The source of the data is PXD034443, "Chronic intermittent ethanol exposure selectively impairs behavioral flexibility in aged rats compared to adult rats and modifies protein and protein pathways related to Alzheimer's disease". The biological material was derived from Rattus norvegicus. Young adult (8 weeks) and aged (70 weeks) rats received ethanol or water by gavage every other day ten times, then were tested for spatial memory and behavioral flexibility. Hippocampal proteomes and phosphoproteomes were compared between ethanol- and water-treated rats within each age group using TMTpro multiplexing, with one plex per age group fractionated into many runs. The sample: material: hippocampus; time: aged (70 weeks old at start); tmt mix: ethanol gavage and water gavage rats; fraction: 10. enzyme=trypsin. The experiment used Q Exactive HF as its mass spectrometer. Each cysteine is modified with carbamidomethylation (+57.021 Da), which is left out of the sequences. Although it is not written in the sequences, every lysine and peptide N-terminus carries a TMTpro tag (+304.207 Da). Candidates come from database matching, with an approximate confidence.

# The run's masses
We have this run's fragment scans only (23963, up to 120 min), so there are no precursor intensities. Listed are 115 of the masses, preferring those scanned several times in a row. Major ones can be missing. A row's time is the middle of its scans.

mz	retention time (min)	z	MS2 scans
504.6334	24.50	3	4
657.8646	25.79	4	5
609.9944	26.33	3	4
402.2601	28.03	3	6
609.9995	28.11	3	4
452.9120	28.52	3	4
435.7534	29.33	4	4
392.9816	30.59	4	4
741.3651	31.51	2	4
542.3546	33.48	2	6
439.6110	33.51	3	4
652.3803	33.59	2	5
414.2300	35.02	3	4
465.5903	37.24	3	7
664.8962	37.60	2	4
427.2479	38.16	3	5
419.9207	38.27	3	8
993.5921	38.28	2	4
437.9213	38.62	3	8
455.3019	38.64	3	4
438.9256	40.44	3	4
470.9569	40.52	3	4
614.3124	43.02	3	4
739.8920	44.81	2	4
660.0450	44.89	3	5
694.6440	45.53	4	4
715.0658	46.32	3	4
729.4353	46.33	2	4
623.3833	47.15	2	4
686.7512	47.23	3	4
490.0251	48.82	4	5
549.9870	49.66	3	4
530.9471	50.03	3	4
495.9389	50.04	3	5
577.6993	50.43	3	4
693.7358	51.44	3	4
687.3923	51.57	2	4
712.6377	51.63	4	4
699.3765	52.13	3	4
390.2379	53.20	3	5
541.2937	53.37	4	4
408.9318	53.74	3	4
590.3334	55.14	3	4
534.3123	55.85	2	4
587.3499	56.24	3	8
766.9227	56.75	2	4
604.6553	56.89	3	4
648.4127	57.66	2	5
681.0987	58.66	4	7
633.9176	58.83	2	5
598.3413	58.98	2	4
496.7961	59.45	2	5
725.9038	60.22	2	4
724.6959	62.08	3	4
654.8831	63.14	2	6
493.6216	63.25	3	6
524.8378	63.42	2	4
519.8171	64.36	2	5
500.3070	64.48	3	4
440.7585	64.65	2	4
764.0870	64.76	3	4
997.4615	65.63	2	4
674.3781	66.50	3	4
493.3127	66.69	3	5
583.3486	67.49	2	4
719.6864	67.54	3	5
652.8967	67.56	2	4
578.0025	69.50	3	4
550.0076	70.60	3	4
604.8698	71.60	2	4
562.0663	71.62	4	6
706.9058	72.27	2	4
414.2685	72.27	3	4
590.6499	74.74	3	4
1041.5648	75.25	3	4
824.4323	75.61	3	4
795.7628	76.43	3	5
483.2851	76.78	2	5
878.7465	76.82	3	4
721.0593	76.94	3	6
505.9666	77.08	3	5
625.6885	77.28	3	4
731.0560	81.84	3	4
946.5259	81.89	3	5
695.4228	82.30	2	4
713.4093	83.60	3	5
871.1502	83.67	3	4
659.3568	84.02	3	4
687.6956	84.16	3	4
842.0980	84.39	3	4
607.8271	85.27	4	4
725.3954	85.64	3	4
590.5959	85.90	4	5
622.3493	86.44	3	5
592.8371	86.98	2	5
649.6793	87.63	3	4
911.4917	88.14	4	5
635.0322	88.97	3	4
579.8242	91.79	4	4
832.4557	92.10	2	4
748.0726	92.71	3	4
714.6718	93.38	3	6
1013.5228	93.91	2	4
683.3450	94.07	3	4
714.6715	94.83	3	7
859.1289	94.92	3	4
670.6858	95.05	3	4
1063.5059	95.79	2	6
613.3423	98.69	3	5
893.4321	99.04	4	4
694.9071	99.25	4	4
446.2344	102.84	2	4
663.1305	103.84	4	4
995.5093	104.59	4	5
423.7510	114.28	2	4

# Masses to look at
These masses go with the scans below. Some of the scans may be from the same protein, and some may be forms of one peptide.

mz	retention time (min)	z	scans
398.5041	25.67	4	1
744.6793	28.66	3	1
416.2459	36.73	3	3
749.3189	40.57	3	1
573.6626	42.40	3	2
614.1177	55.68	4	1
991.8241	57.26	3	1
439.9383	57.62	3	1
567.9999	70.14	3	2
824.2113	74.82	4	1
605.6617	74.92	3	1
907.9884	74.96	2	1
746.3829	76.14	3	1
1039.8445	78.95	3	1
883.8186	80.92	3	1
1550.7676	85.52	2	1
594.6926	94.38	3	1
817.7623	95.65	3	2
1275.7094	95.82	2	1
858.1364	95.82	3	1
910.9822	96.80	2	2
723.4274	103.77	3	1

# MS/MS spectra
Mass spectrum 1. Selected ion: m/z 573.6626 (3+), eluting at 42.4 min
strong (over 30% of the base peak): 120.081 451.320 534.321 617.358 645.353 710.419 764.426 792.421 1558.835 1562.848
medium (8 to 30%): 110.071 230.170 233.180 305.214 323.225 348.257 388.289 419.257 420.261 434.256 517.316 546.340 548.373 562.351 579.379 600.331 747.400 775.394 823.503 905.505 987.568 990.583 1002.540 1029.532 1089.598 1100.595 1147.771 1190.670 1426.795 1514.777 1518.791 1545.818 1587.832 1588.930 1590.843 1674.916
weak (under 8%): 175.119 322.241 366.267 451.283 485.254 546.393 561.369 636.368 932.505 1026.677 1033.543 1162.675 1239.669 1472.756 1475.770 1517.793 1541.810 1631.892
Assignment: no peptide assigned

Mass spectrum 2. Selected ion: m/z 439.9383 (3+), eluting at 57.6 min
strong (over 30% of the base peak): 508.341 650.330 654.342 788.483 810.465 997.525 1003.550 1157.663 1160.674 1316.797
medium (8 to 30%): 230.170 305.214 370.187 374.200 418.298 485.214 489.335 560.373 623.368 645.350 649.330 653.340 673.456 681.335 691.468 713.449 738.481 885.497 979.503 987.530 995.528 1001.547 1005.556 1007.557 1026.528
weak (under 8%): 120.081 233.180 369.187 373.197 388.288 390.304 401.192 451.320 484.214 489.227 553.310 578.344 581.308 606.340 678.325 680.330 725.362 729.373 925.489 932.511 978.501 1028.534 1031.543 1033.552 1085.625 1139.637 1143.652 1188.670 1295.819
Assignment: no confident match

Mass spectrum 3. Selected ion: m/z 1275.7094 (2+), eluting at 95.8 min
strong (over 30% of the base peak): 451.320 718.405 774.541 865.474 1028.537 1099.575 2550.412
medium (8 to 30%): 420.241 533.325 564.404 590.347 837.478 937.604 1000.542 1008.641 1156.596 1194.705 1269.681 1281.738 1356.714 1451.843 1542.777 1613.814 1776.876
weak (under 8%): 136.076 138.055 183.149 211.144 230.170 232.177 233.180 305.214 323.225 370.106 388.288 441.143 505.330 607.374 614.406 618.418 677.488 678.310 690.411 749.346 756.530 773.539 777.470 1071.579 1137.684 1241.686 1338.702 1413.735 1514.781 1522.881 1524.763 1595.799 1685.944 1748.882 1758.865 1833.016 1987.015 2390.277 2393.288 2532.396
Assignment: DLGQFYAGLSGEAYPIIK - very strong, 99%
Source protein: RCG25289 (Epm2aip1, A6I3J2)
Fragment annotation: 136.076: Y immonium; 183.149: int(PI-CO); 211.144: int(PI); 305.214: whole tag; 420.241: b1; 451.320: y1; 505.330: a2; 533.325: b2; 564.404: y2; 590.347: b3; 677.488: y3; 690.411: a4; 718.405: b4; 756.530: y4-H2O; 774.541: y4; 837.478: a5; 865.474: b5; 937.604: y5; 1000.542: y16-H2O++; 1008.641: y6; 1028.537: b6; 1071.579: a7; 1099.575: b7; 1137.684: y7; 1156.596: b8; 1194.705: y8; 1241.686: a9; 1269.681: b9; 1281.738: y9; 1338.702: b10-H2O; 1356.714: b10; 1413.735: b11; 1451.843: y11; 1514.781: a12; 1522.881: y12; 1524.763: b12-H2O; 1542.777: b12; 1595.799: b13-H2O; 1613.814: b13; 1685.944: y13; 1748.882: a14; 1758.865: b14-H2O; 1776.876: b14; 1833.016: y14; 1987.015: b16; 2550.412: parent

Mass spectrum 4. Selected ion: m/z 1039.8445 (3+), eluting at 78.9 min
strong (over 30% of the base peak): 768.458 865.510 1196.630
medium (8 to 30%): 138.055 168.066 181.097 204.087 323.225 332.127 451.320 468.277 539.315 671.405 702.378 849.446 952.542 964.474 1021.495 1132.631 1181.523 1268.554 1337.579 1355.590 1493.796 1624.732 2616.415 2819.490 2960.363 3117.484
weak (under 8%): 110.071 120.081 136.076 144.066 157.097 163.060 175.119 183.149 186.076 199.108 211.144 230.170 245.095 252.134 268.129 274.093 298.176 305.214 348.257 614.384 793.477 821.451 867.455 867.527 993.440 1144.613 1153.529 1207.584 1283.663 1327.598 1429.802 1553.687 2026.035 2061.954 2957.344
Assignment: YAYFN[Deamidated]GCSSPTAPLSPM[Oxidation]SPPGYK - moderate, 75% or YAYFN[Deamidated]GCSSPTAPLSP[Oxidation]MSPPGYK - very weak, 20%
Localization is not certain.
Source protein: Gap junction alpha-1 protein (Gja1, P08050)
Fragment annotation (top candidate): 120.081: F immonium; 136.076: Y immonium; 181.097: int(PT-H2O); 183.149: int(PL-CO); 199.108: int(PT); 211.144: int(PL); 245.095: int(PM[Oxidation]); 252.134: int(PPG); 298.176: int(PLS); 305.214: whole tag; 332.127: int(SPM[Oxidation]); 451.320: y1; 468.277: b1; 539.315: b2; 614.384: y2; 671.405: y3; 702.378: b3; 768.458: y4; 821.451: a4; 849.446: b4; 865.510: y5; 952.542: y6; 964.474: b5; 1021.495: b6; 1132.631: y8-CH4SO; 1153.529: a7; 1181.523: b7; 1196.630: y8; 1268.554: b8; 1283.663: y9; 1327.598: a9; 1337.579: b9-H2O; 1355.590: b9; 1429.802: y11-CH4SO; 1493.796: y11; 1553.687: b11; 1624.732: b12

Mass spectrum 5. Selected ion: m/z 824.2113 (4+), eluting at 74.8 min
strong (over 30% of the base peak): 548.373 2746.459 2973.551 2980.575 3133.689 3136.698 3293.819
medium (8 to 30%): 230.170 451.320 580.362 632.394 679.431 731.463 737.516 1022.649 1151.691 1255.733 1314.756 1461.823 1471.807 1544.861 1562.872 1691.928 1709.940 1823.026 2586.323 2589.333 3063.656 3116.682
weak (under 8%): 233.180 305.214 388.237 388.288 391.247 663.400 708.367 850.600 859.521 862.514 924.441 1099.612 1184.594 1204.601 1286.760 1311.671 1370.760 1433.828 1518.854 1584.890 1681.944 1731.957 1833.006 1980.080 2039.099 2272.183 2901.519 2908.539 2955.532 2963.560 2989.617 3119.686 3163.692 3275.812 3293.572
Assignment: KIGDEYFTFITDCKDPK - very strong, 99%
Source protein: T-complex protein 1 subunit gamma (Cct3, Q6P502)
Fragment annotation: 305.214: whole tag; 451.320: y1; 548.373: y2; 663.400: y3; 708.367: int(DCK); 737.516: b1; 850.600: b2; 1022.649: b4; 1151.691: b5; 1255.733: y5; 1286.760: a6; 1314.756: b6; 1370.760: y6; 1433.828: a7; 1461.823: b7; 1471.807: y7; 1544.861: b8-H2O; 1562.872: b8; 1584.890: y8; 1681.944: a9; 1691.928: b9-H2O; 1709.940: b9; 1731.957: y9; 1823.026: b10; 1833.006: y10; 1980.080: y11; 2039.099: b12; 2272.183: y13; 2746.459: b15; 3293.819: parent
Apparently also in the isolation window: DVIVQDDDVDCTLVEK (3+), giving 580.362: y2; 632.394: b3; 679.431: y3; 731.463: b4; 859.521: b5; 1204.601: b8

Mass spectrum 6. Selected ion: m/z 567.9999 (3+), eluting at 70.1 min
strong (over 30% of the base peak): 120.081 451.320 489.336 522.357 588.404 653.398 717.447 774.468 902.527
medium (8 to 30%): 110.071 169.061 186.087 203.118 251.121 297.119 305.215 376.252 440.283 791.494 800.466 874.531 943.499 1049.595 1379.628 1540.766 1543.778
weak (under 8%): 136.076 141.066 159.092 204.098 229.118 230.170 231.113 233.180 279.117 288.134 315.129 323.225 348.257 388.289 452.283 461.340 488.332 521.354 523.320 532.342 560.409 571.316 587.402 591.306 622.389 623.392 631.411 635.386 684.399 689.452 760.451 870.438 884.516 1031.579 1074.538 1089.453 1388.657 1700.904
Assignment: ALVEGQFMAK - very strong, 99%
Source protein: Xylulose kinase (Xylb, Q3MIF4)
Fragment annotation: 120.081: F immonium; 186.087: int(GQ); 229.118: int(VE); 251.121: int(FM-CO); 279.117: int(FM); 297.119: int(EGQ-H2O); 305.215: whole tag; 315.129: int(EGQ); 348.257: a1; 376.252: b1; 451.320: y1; 461.340: a2; 489.336: b2; 522.357: y2; 560.409: a3; 588.404: b3; 635.386: y3-H2O; 653.398: y3; 689.452: a4; 717.447: b4; 774.468: b5; 800.466: y4; 874.531: a6; 884.516: b6-H2O; 902.527: b6; 1031.579: b7-H2O; 1049.595: b7

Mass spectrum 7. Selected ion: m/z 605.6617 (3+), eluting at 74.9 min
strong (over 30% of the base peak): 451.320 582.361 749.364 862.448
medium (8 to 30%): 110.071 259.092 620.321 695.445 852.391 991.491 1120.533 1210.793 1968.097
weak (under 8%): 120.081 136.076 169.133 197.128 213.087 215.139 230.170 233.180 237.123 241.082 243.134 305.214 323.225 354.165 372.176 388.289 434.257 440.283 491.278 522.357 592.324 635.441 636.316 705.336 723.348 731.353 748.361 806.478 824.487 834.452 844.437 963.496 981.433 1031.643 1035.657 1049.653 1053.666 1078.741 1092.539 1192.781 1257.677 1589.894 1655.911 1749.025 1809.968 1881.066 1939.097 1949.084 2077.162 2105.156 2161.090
Assignment: EGEELEELMK - very strong, 99%
Source protein: a variant or close relative of Plastin-3 (Pls3, Q63598)
Fragment annotation: 215.139: int(EL-CO); 241.082: int(EE-H2O); 243.134: int(EL); 259.092: int(EE); 305.214: whole tag; 354.165: int(EEL-H2O); 372.176: int(EEL); 434.257: b1; 451.320: y1; 491.278: b2; 582.361: y2; 592.324: a3; 620.321: b3; 695.445: y3; 731.353: b4-H2O; 749.364: b4; 806.478: y4-H2O; 824.487: y4; 834.452: a5; 844.437: b5-H2O; 862.448: b5; 963.496: a6; 991.491: b6; 1092.539: a7; 1120.533: b7

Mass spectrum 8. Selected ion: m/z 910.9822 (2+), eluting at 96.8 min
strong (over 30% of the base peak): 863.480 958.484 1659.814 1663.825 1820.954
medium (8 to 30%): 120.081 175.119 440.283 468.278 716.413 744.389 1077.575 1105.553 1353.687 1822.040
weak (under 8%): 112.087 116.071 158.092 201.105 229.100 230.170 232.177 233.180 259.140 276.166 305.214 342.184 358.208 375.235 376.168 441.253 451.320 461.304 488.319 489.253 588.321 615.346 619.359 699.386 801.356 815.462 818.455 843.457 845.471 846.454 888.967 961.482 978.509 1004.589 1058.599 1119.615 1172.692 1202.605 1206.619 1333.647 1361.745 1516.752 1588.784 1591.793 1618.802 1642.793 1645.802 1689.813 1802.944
Assignment: YFEVDFPMIVTR - very strong, 99%
Source protein: Leucine carboxyl methyltransferase 1 (Lcmt1, Q6P4Z6)
Fragment annotation: 112.087: R-NH3 immonium; 120.081: F immonium; 158.092: y1-NH3; 175.119: y1; 201.105: int(PM-CO); 229.100: int(PM); 259.140: y2-NH3; 276.166: y2; 305.214: whole tag; 342.184: int(PMI); 358.208: y3-NH3; 375.235: y3; 376.168: int(FPM); 440.283: a1; 441.253: int(PMIV); 468.278: b1; 488.319: y4; 489.253: int(FPMI); 615.346: b2; 619.359: y5; 699.386: y6-NH3; 716.413: y6; 744.389: b3; 815.462: a4; 843.457: b4; 845.471: y7-H2O; 846.454: y7-NH3; 863.480: y7; 958.484: b5; 961.482: y8-NH3; 978.509: y8; 1077.575: y9; 1105.553: b6; 1202.605: b7; 1206.619: y10; 1333.647: b8; 1353.687: y11; 1820.954: parent

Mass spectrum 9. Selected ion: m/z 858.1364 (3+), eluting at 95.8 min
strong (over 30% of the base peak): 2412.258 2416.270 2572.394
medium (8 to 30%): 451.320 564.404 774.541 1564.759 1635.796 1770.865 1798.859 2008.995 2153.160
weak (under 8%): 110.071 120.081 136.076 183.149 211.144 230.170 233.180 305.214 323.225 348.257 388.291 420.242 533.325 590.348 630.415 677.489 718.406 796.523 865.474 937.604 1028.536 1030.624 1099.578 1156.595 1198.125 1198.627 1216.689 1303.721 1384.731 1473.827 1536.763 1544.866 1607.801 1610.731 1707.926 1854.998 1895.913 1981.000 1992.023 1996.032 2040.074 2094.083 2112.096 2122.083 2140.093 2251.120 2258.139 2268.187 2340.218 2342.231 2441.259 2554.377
Relative to scan 3, the neutral mass is about 21.98 Da heavier. The peaks in common include that scan's b6, b7, b8, y1, y2, y3, y4 and y5. Moved by the same mass: that scan's b12 to 1564.759, b13 to 1635.796, b14 to 1798.859, b16 to 2008.995, y8 to 1216.689.
Assignment: DLGQFYAGLSGEAYPIIK and a sodium ion in place of a proton (+21.982 Da), position not fixed by the fragments - strong, 90%
Source protein: RCG25289 (Epm2aip1, A6I3J2)
Fragment annotation: 120.081: F immonium; 136.076: Y immonium; 305.214: whole tag; 420.242: b1; 451.320: y1; 533.325: b2; 564.404: y2; 590.348: b3; 677.489: y3; 718.406: b4; 774.541: y4; 865.474: b5; 937.604: y5; 1028.536: b6; 1099.578: b7; 1156.595: b8; 1216.689: y8; 1303.721: y9; 1473.827: y11; 1536.763: a12; 1544.866: y12; 1564.759: b12; 1607.801: a13; 1635.796: b13; 1707.926: y13; 1770.865: a14; 1798.859: b14; 1854.998: y14; 1895.913: b15; 1981.000: a16; 2008.995: b16; 2040.074: y16; 2094.083: a17; 2122.083: b17; 2153.160: y17; 2572.394: parent

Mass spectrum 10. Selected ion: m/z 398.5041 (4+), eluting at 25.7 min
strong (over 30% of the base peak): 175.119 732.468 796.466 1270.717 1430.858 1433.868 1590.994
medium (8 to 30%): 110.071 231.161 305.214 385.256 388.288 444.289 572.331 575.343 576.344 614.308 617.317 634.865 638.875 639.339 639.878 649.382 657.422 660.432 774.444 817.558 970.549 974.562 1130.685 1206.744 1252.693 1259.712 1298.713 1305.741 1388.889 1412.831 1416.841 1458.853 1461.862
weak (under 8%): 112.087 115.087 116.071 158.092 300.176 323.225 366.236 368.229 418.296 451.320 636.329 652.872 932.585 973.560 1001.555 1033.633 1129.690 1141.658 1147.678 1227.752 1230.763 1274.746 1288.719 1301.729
Assignment: unidentified

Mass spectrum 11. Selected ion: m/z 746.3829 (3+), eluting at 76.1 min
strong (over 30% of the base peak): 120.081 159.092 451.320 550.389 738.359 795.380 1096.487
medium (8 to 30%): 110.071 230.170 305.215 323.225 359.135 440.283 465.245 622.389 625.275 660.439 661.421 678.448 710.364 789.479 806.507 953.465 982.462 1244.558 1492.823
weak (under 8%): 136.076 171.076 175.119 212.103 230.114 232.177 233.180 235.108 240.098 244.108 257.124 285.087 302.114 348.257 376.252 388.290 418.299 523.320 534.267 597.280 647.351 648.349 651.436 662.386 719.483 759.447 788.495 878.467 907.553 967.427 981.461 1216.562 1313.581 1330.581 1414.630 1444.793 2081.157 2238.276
Assignment: CCLGWDFSTQQVK - very strong, 99%
Source protein: Xylulose kinase (Xylb, Q3MIF4)
Fragment annotation: 120.081: F immonium; 159.092: W immonium; 212.103: int(TQ-H2O); 230.114: int(TQ); 235.108: int(FS); 244.108: int(GW); 257.124: int(QQ); 302.114: int(WD); 305.215: whole tag; 359.135: int(GWD); 451.320: y1; 465.245: b1; 550.389: y2; 597.280: a2; 625.275: b2; 660.439: y3-H2O; 661.421: y3-NH3; 678.448: y3; 710.364: a3; 738.359: b3; 788.495: y4-H2O; 789.479: y4-NH3; 795.380: b4; 806.507: y4; 907.553: y5; 953.465: a5; 981.461: b5; 1096.487: b6; 1330.581: b8

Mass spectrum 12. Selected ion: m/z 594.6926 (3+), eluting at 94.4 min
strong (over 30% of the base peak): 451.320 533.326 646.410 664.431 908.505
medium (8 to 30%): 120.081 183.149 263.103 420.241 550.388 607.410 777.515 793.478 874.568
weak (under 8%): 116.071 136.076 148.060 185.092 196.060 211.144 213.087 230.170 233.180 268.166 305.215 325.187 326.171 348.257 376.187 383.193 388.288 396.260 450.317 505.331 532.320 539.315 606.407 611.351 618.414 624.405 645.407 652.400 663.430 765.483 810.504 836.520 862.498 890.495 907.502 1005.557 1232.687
Assignment: DLLFDPLGGVK - very strong, 99%
Source protein: Zinc finger CCCH-type containing 7B (Zc3h7b, A0ABK0L6W0)
Fragment annotation: 120.081: F immonium; 183.149: int(PL-CO); 185.092: int(DP-CO); 211.144: int(PL); 213.087: int(DP); 263.103: int(FD); 268.166: int(PLG); 305.215: whole tag; 325.187: int(PLGG); 326.171: int(DPL); 376.187: int(LFD); 383.193: int(DPLG); 420.241: b1; 451.320: y1; 505.331: a2; 533.326: b2; 550.388: y2; 607.410: y3; 618.414: a3; 646.410: b3; 664.431: y4; 765.483: a4; 777.515: y5; 793.478: b4; 874.568: y6; 890.495: b5-H2O; 908.505: b5; 1005.557: b6; 1232.687: b9

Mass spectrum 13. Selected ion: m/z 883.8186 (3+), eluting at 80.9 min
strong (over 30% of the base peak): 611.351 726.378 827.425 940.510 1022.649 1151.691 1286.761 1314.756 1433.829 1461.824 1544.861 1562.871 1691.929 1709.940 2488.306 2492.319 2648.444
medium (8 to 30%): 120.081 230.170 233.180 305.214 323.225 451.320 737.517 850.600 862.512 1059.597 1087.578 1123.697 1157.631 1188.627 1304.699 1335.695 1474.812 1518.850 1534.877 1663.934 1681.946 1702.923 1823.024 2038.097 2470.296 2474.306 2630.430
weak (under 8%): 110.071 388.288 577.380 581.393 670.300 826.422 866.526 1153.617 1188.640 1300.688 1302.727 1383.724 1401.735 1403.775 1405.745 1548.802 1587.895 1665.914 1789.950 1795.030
Relative to scan 5, this peptide measures about 644.38 Da lighter. Recurring here: that scan's b4, b5, b6, b7, b8, b9, b10 and y1. Shifted by that mass: scan 5's y5 to 611.351 (y2 here), y6 to 726.378 (y3 here), y7 to 827.425 (y4 here), y8 to 940.510 (y5 here), y9 to 1087.578 (y6 here).
Assignment: KIGDEYFTFITDCK - very strong, 99%
Source protein: T-complex protein 1 subunit gamma (Cct3, Q6P502)
Fragment annotation: 120.081: F immonium; 305.214: whole tag; 451.320: y1; 611.351: y2; 726.378: y3; 737.517: b1; 827.425: y4; 850.600: b2; 940.510: y5; 1022.649: b4; 1087.578: y6; 1123.697: a5; 1151.691: b5; 1188.627: y7; 1286.761: a6; 1314.756: b6; 1335.695: y8; 1433.829: a7; 1461.824: b7; 1534.877: a8; 1544.861: b8-H2O; 1562.871: b8; 1681.946: a9; 1691.929: b9-H2O; 1709.940: b9; 1795.030: a10; 1823.024: b10

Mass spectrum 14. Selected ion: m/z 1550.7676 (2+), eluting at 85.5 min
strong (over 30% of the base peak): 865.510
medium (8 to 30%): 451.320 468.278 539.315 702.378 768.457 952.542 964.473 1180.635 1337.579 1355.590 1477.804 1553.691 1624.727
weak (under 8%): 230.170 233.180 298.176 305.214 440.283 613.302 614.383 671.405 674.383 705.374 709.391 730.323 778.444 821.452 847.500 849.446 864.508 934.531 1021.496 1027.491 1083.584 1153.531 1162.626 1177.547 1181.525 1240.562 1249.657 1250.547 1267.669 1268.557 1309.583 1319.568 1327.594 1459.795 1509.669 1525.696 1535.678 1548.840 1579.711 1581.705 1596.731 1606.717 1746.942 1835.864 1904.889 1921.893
Assignment: YAYFNGCSSPTAPLSPMSPPGYK - very strong, 99%
Source protein: Gap junction alpha-1 protein (Gja1, P08050)
Fragment annotation: 298.176: int(PLS); 305.214: whole tag; 440.283: a1; 451.320: y1; 468.278: b1; 539.315: b2; 613.302: int(PLSPMS); 614.383: y2; 671.405: y3; 674.383: a3; 702.378: b3; 768.457: y4; 821.452: a4; 849.446: b4; 865.510: y5; 934.531: y6-H2O; 952.542: y6; 1083.584: y7; 1162.626: y8-H2O; 1180.635: y8; 1249.657: y9-H2O; 1250.547: b8-NH3; 1267.669: y9; 1337.579: b9-NH3; 1459.795: y11-H2O; 1477.804: y11; 1535.678: b11-NH3; 1548.840: y12; 1606.717: b12-NH3; 1746.942: y14

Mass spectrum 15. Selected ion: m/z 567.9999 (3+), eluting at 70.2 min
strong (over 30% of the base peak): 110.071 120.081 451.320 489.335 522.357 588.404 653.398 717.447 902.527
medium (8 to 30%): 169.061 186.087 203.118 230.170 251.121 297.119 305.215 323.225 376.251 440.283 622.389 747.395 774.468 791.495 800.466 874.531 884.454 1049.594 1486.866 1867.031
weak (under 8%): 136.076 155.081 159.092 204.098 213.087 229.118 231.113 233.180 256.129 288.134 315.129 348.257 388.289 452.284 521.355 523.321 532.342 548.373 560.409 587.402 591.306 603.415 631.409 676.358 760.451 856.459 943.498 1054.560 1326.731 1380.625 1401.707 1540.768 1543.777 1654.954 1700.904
The same precursor as scan 6 and at about the same time. Recurring here: scan 6's b4, b5, b6, b7, y1, y2, y3 and y4.
Assignment: ALVEGQFMAK - very strong, 99%
Source protein: Xylulose kinase (Xylb, Q3MIF4)
Fragment annotation: 120.081: F immonium; 186.087: int(GQ); 229.118: int(VE); 297.119: int(EGQ-H2O); 305.215: whole tag; 315.129: int(EGQ); 348.257: a1; 376.251: b1; 451.320: y1; 489.335: b2; 522.357: y2; 560.409: a3; 588.404: b3; 653.398: y3; 717.447: b4; 774.468: b5; 800.466: y4; 874.531: a6; 902.527: b6; 1049.594: b7; 1326.731: y9

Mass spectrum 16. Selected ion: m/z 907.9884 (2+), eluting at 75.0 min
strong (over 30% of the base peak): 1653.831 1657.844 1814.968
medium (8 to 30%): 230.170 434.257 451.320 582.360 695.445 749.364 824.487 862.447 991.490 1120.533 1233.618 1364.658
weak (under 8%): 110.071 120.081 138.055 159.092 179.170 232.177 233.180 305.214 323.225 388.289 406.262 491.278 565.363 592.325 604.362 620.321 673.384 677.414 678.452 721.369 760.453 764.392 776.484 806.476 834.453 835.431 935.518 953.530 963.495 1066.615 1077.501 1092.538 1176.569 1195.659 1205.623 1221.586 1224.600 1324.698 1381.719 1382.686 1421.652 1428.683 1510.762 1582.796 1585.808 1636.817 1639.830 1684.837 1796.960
Same neutral mass as scan 7, at another charge and at about the same time. The peaks in common include scan 7's b4, b5, b6, b7, y1, y2, y3 and y4.
Assignment: EGEELEELMK - very strong, 99%
Source protein: a variant or close relative of Plastin-3 (Pls3, Q63598)
Fragment annotation: 305.214: whole tag; 406.262: a1; 434.257: b1; 451.320: y1; 491.278: b2; 582.360: y2; 592.325: a3; 620.321: b3; 695.445: y3; 721.369: a4; 749.364: b4; 806.476: y4-H2O; 824.487: y4; 834.453: a5; 862.447: b5; 935.518: y5-H2O; 953.530: y5; 963.495: a6; 991.490: b6; 1066.615: y6; 1092.538: a7; 1120.533: b7; 1195.659: y7; 1205.623: a8; 1233.618: b8; 1324.698: y8; 1364.658: b9; 1381.719: y9; 1814.968: parent

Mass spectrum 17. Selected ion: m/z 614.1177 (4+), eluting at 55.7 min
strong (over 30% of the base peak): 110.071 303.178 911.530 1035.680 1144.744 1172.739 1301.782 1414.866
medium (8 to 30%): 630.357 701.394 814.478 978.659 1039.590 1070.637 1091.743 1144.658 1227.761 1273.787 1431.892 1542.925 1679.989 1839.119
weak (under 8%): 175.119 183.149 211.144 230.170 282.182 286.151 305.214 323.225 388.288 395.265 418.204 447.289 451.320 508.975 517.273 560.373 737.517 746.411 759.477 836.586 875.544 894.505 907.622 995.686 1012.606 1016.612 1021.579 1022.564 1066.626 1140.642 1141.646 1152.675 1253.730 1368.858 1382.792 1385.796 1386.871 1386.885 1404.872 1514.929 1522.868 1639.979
Assignment: KVAAGHELQPLAIVDQR - very strong, 99%
Source protein: Gap junction alpha-1 protein (Gja1, P08050)
Fragment annotation: 110.071: H immonium; 175.119: y1; 183.149: int(PL-CO); 211.144: int(PL); 282.182: int(PLA); 286.151: y2-NH3; 303.178: y2; 305.214: whole tag; 395.265: int(PLAI); 418.204: y3; 517.273: y4; 630.357: y5; 701.394: y6; 737.517: b1; 814.478: y7; 836.586: b2; 894.505: y8-NH3; 907.622: b3; 911.530: y8; 978.659: b4; 1021.579: y9-H2O; 1022.564: y9-NH3; 1035.680: b5; 1039.590: y9; 1144.744: a6; 1152.675: y10; 1172.739: b6; 1273.787: a7; 1301.782: b7; 1386.871: a8; 1414.866: b8; 1514.929: a9; 1542.925: b9; 1639.979: b10

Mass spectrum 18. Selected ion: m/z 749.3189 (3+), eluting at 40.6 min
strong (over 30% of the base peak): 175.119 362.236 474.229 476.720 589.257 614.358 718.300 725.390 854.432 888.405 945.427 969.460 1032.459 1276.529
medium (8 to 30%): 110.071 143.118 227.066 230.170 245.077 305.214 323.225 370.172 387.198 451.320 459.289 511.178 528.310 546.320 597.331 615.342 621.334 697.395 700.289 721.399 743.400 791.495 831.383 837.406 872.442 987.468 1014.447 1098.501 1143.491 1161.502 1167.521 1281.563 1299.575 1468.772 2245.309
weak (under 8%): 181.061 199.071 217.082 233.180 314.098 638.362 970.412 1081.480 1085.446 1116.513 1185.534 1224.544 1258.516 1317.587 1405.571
Assignment: GPSS[Phospho]QEDESGGIEDSPDR - strong, 95%
Source protein: Band 4.1-like protein 1 (Epb41l1, Q9WTP0)
Fragment annotation: 175.119: y1; 199.071: int(ES-H2O); 217.082: int(ES); 227.066: int(ED-H2O); 245.077: int(ED); 305.214: whole tag; 362.236: b1; 370.172: y3-NH3; 387.198: y3; 459.289: b2; 474.229: y4; 528.310: b3-H2O; 546.320: b3; 589.257: y5; 615.342: b4-H3PO4; 700.289: y6-H2O; 718.300: y6; 743.400: b5-H3PO4; 831.383: y7; 872.442: b6-H3PO4; 888.405: y8; 945.427: y9; 970.412: b6; 987.468: b7-H3PO4; 1014.447: y10-H2O; 1032.459: y10; 1085.446: b7; 1116.513: b8-H3PO4; 1143.491: y11-H2O; 1161.502: y11; 1258.516: y12-H2O; 1276.529: y12; 1317.587: b11-H3PO4; 1405.571: y13

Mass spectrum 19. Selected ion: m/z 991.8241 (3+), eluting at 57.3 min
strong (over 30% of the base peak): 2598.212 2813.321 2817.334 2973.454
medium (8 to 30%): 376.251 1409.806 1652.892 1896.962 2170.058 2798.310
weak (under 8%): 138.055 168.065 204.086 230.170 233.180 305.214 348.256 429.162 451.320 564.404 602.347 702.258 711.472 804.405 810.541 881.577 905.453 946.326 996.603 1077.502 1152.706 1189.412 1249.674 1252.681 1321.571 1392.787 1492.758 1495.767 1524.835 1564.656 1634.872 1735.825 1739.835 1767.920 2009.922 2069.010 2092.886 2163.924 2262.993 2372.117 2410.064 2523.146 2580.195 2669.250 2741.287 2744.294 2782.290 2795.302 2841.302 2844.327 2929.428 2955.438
Assignment: APESDTGDEDQDQERDAVFLK - very strong, 99%
Source protein: Band 4.1-like protein 1 (Epb41l1, Q9WTP0)
Fragment annotation: 305.214: whole tag; 348.256: a1; 376.251: b1; 429.162: int(PESD); 451.320: y1; 564.404: y2; 602.347: b3; 711.472: y3; 804.405: b5; 810.541: y4; 881.577: y5; 905.453: b6; 996.603: y6; 1077.502: b8; 1152.706: y7; 1321.571: b10; 1392.787: y9-NH3; 1409.806: y9; 1524.835: y10; 1564.656: b12; 1634.872: y11-H2O; 1652.892: y11; 1767.920: y12; 1896.962: y13; 2069.010: y15; 2092.886: b16; 2163.924: b17; 2170.058: y16; 2262.993: b18; 2372.117: y18; 2410.064: b19; 2523.146: b20; 2580.195: y20-H2O; 2598.212: y20; 2973.454: parent

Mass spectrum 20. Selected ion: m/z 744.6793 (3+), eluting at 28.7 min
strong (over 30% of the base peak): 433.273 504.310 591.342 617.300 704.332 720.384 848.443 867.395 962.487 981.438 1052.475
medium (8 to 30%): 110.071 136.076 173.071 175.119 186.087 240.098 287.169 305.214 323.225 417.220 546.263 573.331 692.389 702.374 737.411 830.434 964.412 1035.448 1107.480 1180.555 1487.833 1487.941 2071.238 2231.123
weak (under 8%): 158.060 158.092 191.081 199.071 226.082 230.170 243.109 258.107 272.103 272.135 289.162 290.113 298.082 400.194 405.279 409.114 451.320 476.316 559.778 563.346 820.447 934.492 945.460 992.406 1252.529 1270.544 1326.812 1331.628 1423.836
Assignment: QASEQNW[Dioxidation]ANYSAEQNR - strong, 90%
Source protein: Gap junction alpha-1 protein (Gja1, P08050)
Fragment annotation: 136.076: Y immonium; 158.092: y1-NH3; 175.119: y1; 186.087: int(AN); 240.098: int(EQ-H2O); 243.109: int(QN); 258.107: int(EQ); 272.135: y2-NH3; 289.162: y2; 290.113: int(W[Dioxidation]A); 305.214: whole tag; 400.194: y3-NH3; 405.279: a1; 417.220: y3; 433.273: b1; 476.316: a2; 504.310: b2; 546.263: y4; 563.346: a3; 573.331: b3-H2O; 591.342: b3; 617.300: y5; 692.389: a4; 702.374: b4-H2O; 704.332: y6; 720.384: b4; 820.447: a5; 830.434: b5-H2O; 848.443: b5; 867.395: y7; 934.492: a6; 945.460: b6-NH3; 962.487: b6; 964.412: y8-NH3; 981.438: y8; 1035.448: y9-NH3; 1052.475: y9; 1180.555: b7; 1252.529: y10-H2O; 1270.544: y10

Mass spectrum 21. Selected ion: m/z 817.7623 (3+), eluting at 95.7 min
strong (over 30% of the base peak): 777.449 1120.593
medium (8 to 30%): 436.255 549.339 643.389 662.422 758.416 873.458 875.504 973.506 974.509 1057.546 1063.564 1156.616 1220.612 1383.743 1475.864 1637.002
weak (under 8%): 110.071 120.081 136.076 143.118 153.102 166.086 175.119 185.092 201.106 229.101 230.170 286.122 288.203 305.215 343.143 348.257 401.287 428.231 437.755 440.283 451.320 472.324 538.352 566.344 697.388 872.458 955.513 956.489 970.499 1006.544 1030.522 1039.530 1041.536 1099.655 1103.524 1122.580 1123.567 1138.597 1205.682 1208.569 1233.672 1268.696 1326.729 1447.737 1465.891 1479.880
Assignment: MLLDPMGGIVM[Oxidation]TNDGNAILR - moderate, 75% or MLLDPM[Oxidation]GGIVMTNDGNAILR - very weak, 25%
Localization is not certain.
Source protein: T-complex protein 1 subunit gamma (Cct3, Q6P502)
Fragment annotation (top candidate): 175.119: y1; 201.106: int(PM-CO); 229.101: int(PM); 286.122: int(PMG); 288.203: y2; 305.215: whole tag; 343.143: int(PMGG); 401.287: y3; 436.255: b1; 472.324: y4; 549.339: b2; 643.389: y6; 662.422: b3; 758.416: y7; 777.449: b4; 872.458: y8; 956.489: y9-NH3; 973.506: y9; 1103.524: y10-NH3; 1268.696: y12-CH4SO

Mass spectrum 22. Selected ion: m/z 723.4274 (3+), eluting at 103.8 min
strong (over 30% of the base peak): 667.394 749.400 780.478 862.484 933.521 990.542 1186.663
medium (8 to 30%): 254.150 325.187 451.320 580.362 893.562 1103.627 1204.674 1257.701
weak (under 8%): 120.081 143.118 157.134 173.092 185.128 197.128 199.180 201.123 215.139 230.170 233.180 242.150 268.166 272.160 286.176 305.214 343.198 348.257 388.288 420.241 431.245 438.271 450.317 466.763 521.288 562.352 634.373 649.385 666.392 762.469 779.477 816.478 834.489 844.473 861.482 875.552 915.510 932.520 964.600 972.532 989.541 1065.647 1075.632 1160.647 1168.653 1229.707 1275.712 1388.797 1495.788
Assignment: DTLDLAGLTALLSEK - very strong, 99%
Source protein: CST complex subunit STN1 (Stn1, Q6AYD2)
Fragment annotation: 157.134: int(LA-CO); 173.092: int(TA); 185.128: int(LA); 197.128: int(TL-H2O); 201.123: int(LS); 215.139: int(TL); 242.150: int(LAG); 254.150: int(GLT-H2O); 268.166: int(LTA-H2O); 272.160: int(GLT); 286.176: int(LTA); 305.214: whole tag; 343.198: int(AGLT); 420.241: b1; 451.320: y1; 521.288: b2; 562.352: y2-H2O; 580.362: y2; 634.373: b3; 649.385: y3-H2O; 667.394: y3; 749.400: b4; 762.469: y4-H2O; 780.478: y4; 834.489: a5; 844.473: b5-H2O; 862.484: b5; 875.552: y5-H2O; 893.562: y5; 915.510: b6-H2O; 933.521: b6; 964.600: y6; 972.532: b7-H2O; 990.542: b7; 1065.647: y7; 1075.632: a8; 1103.627: b8; 1186.663: b9-H2O; 1204.674: b9; 1257.701: b10-H2O; 1275.712: b10; 1388.797: b11

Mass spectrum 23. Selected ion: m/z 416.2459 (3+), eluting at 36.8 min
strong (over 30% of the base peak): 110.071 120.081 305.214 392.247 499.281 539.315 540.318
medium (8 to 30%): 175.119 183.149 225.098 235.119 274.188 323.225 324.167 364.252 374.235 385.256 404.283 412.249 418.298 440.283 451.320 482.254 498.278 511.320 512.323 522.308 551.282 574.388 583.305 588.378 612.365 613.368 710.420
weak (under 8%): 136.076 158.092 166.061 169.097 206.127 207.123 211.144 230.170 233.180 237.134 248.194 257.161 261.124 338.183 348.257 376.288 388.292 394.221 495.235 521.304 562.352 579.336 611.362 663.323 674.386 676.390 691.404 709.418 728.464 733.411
Assignment: SFPISHVR - very strong, 99%
Source protein: Gap junction alpha-1 protein (Gja1, P08050)
Fragment annotation: 110.071: H immonium; 120.081: F immonium; 158.092: y1-NH3; 175.119: y1; 206.127: y3++; 257.161: y2-NH3; 274.188: y2; 305.214: whole tag; 324.167: int(SHV); 338.183: int(ISH); 364.252: a1; 392.247: b1; 394.221: y3-NH3; 498.278: y4; 511.320: a2; 521.304: b2-H2O; 539.315: b2; 611.362: y5

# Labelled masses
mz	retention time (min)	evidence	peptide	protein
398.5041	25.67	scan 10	unlabelled	-
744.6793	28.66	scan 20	QASEQNW[Dioxidation]ANYSAEQNR	Gja1
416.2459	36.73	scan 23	SFPISHVR	Gja1
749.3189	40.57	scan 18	GPSS[Phospho]QEDESGGIEDSPDR	Epb41l1
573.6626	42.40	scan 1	unlabelled	-
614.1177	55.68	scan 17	KVAAGHELQPLAIVDQR	Gja1
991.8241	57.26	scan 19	APESDTGDEDQDQERDAVFLK	Epb41l1
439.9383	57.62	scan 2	unlabelled	-
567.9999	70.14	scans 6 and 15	ALVEGQFMAK	Xylb
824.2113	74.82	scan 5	KIGDEYFTFITDCKDPK	Cct3
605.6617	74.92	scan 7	EGEELEELMK	a variant or close relative of Pls3
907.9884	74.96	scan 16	EGEELEELMK	a variant or close relative of Pls3
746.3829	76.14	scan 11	CCLGWDFSTQQVK	Xylb
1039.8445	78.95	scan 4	YAYFN[Deamidated]GCSSPTAPLSPM[Oxidation]SPPGYK (site uncertain)	Gja1
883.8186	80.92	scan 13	KIGDEYFTFITDCK	Cct3
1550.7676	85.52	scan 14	YAYFNGCSSPTAPLSPMSPPGYK	Gja1
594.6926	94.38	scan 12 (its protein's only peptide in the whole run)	DLLFDPLGGVK	Zc3h7b (rests on one peptide)
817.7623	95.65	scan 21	MLLDPMGGIVM[Oxidation]TNDGNAILR (site uncertain)	Cct3
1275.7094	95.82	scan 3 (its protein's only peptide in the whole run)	DLGQFYAGLSGEAYPIIK	Epm2aip1 (rests on one peptide)
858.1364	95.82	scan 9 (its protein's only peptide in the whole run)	DLGQFYAGLSGEAYPIIK plus a sodium ion in place of a proton (+21.982 Da), site not determined	Epm2aip1 (rests on one peptide)
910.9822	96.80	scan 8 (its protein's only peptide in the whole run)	YFEVDFPMIVTR	Lcmt1 (rests on one peptide)
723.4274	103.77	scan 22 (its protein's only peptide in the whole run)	DTLDLAGLTALLSEK	Stn1 (rests on one peptide)

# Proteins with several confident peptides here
- Scans 4, 14, 17, 20 and 23: 4 peptides of Gap junction alpha-1 protein (Gja1, P08050). These scans cover residues 69-76, 265-287, 304-319 and 346-362 of its 382 residues.
- Scans 5, 13 and 21: 3 peptides of T-complex protein 1 subunit gamma (Cct3, Q6P502). These scans cover residues 49-68 and 354-370 of its 545 residues.
- Scans 6, 11 and 15: 2 peptides of Xylulose kinase (Xylb, Q3MIF4). These scans cover residues 9-21 and 410-419 of its 536 residues.
- Scans 18 and 19: 2 peptides of Band 4.1-like protein 1 (Epb41l1, Q9WTP0). These scans cover residues 575-595 and 663-680 of its 879 residues.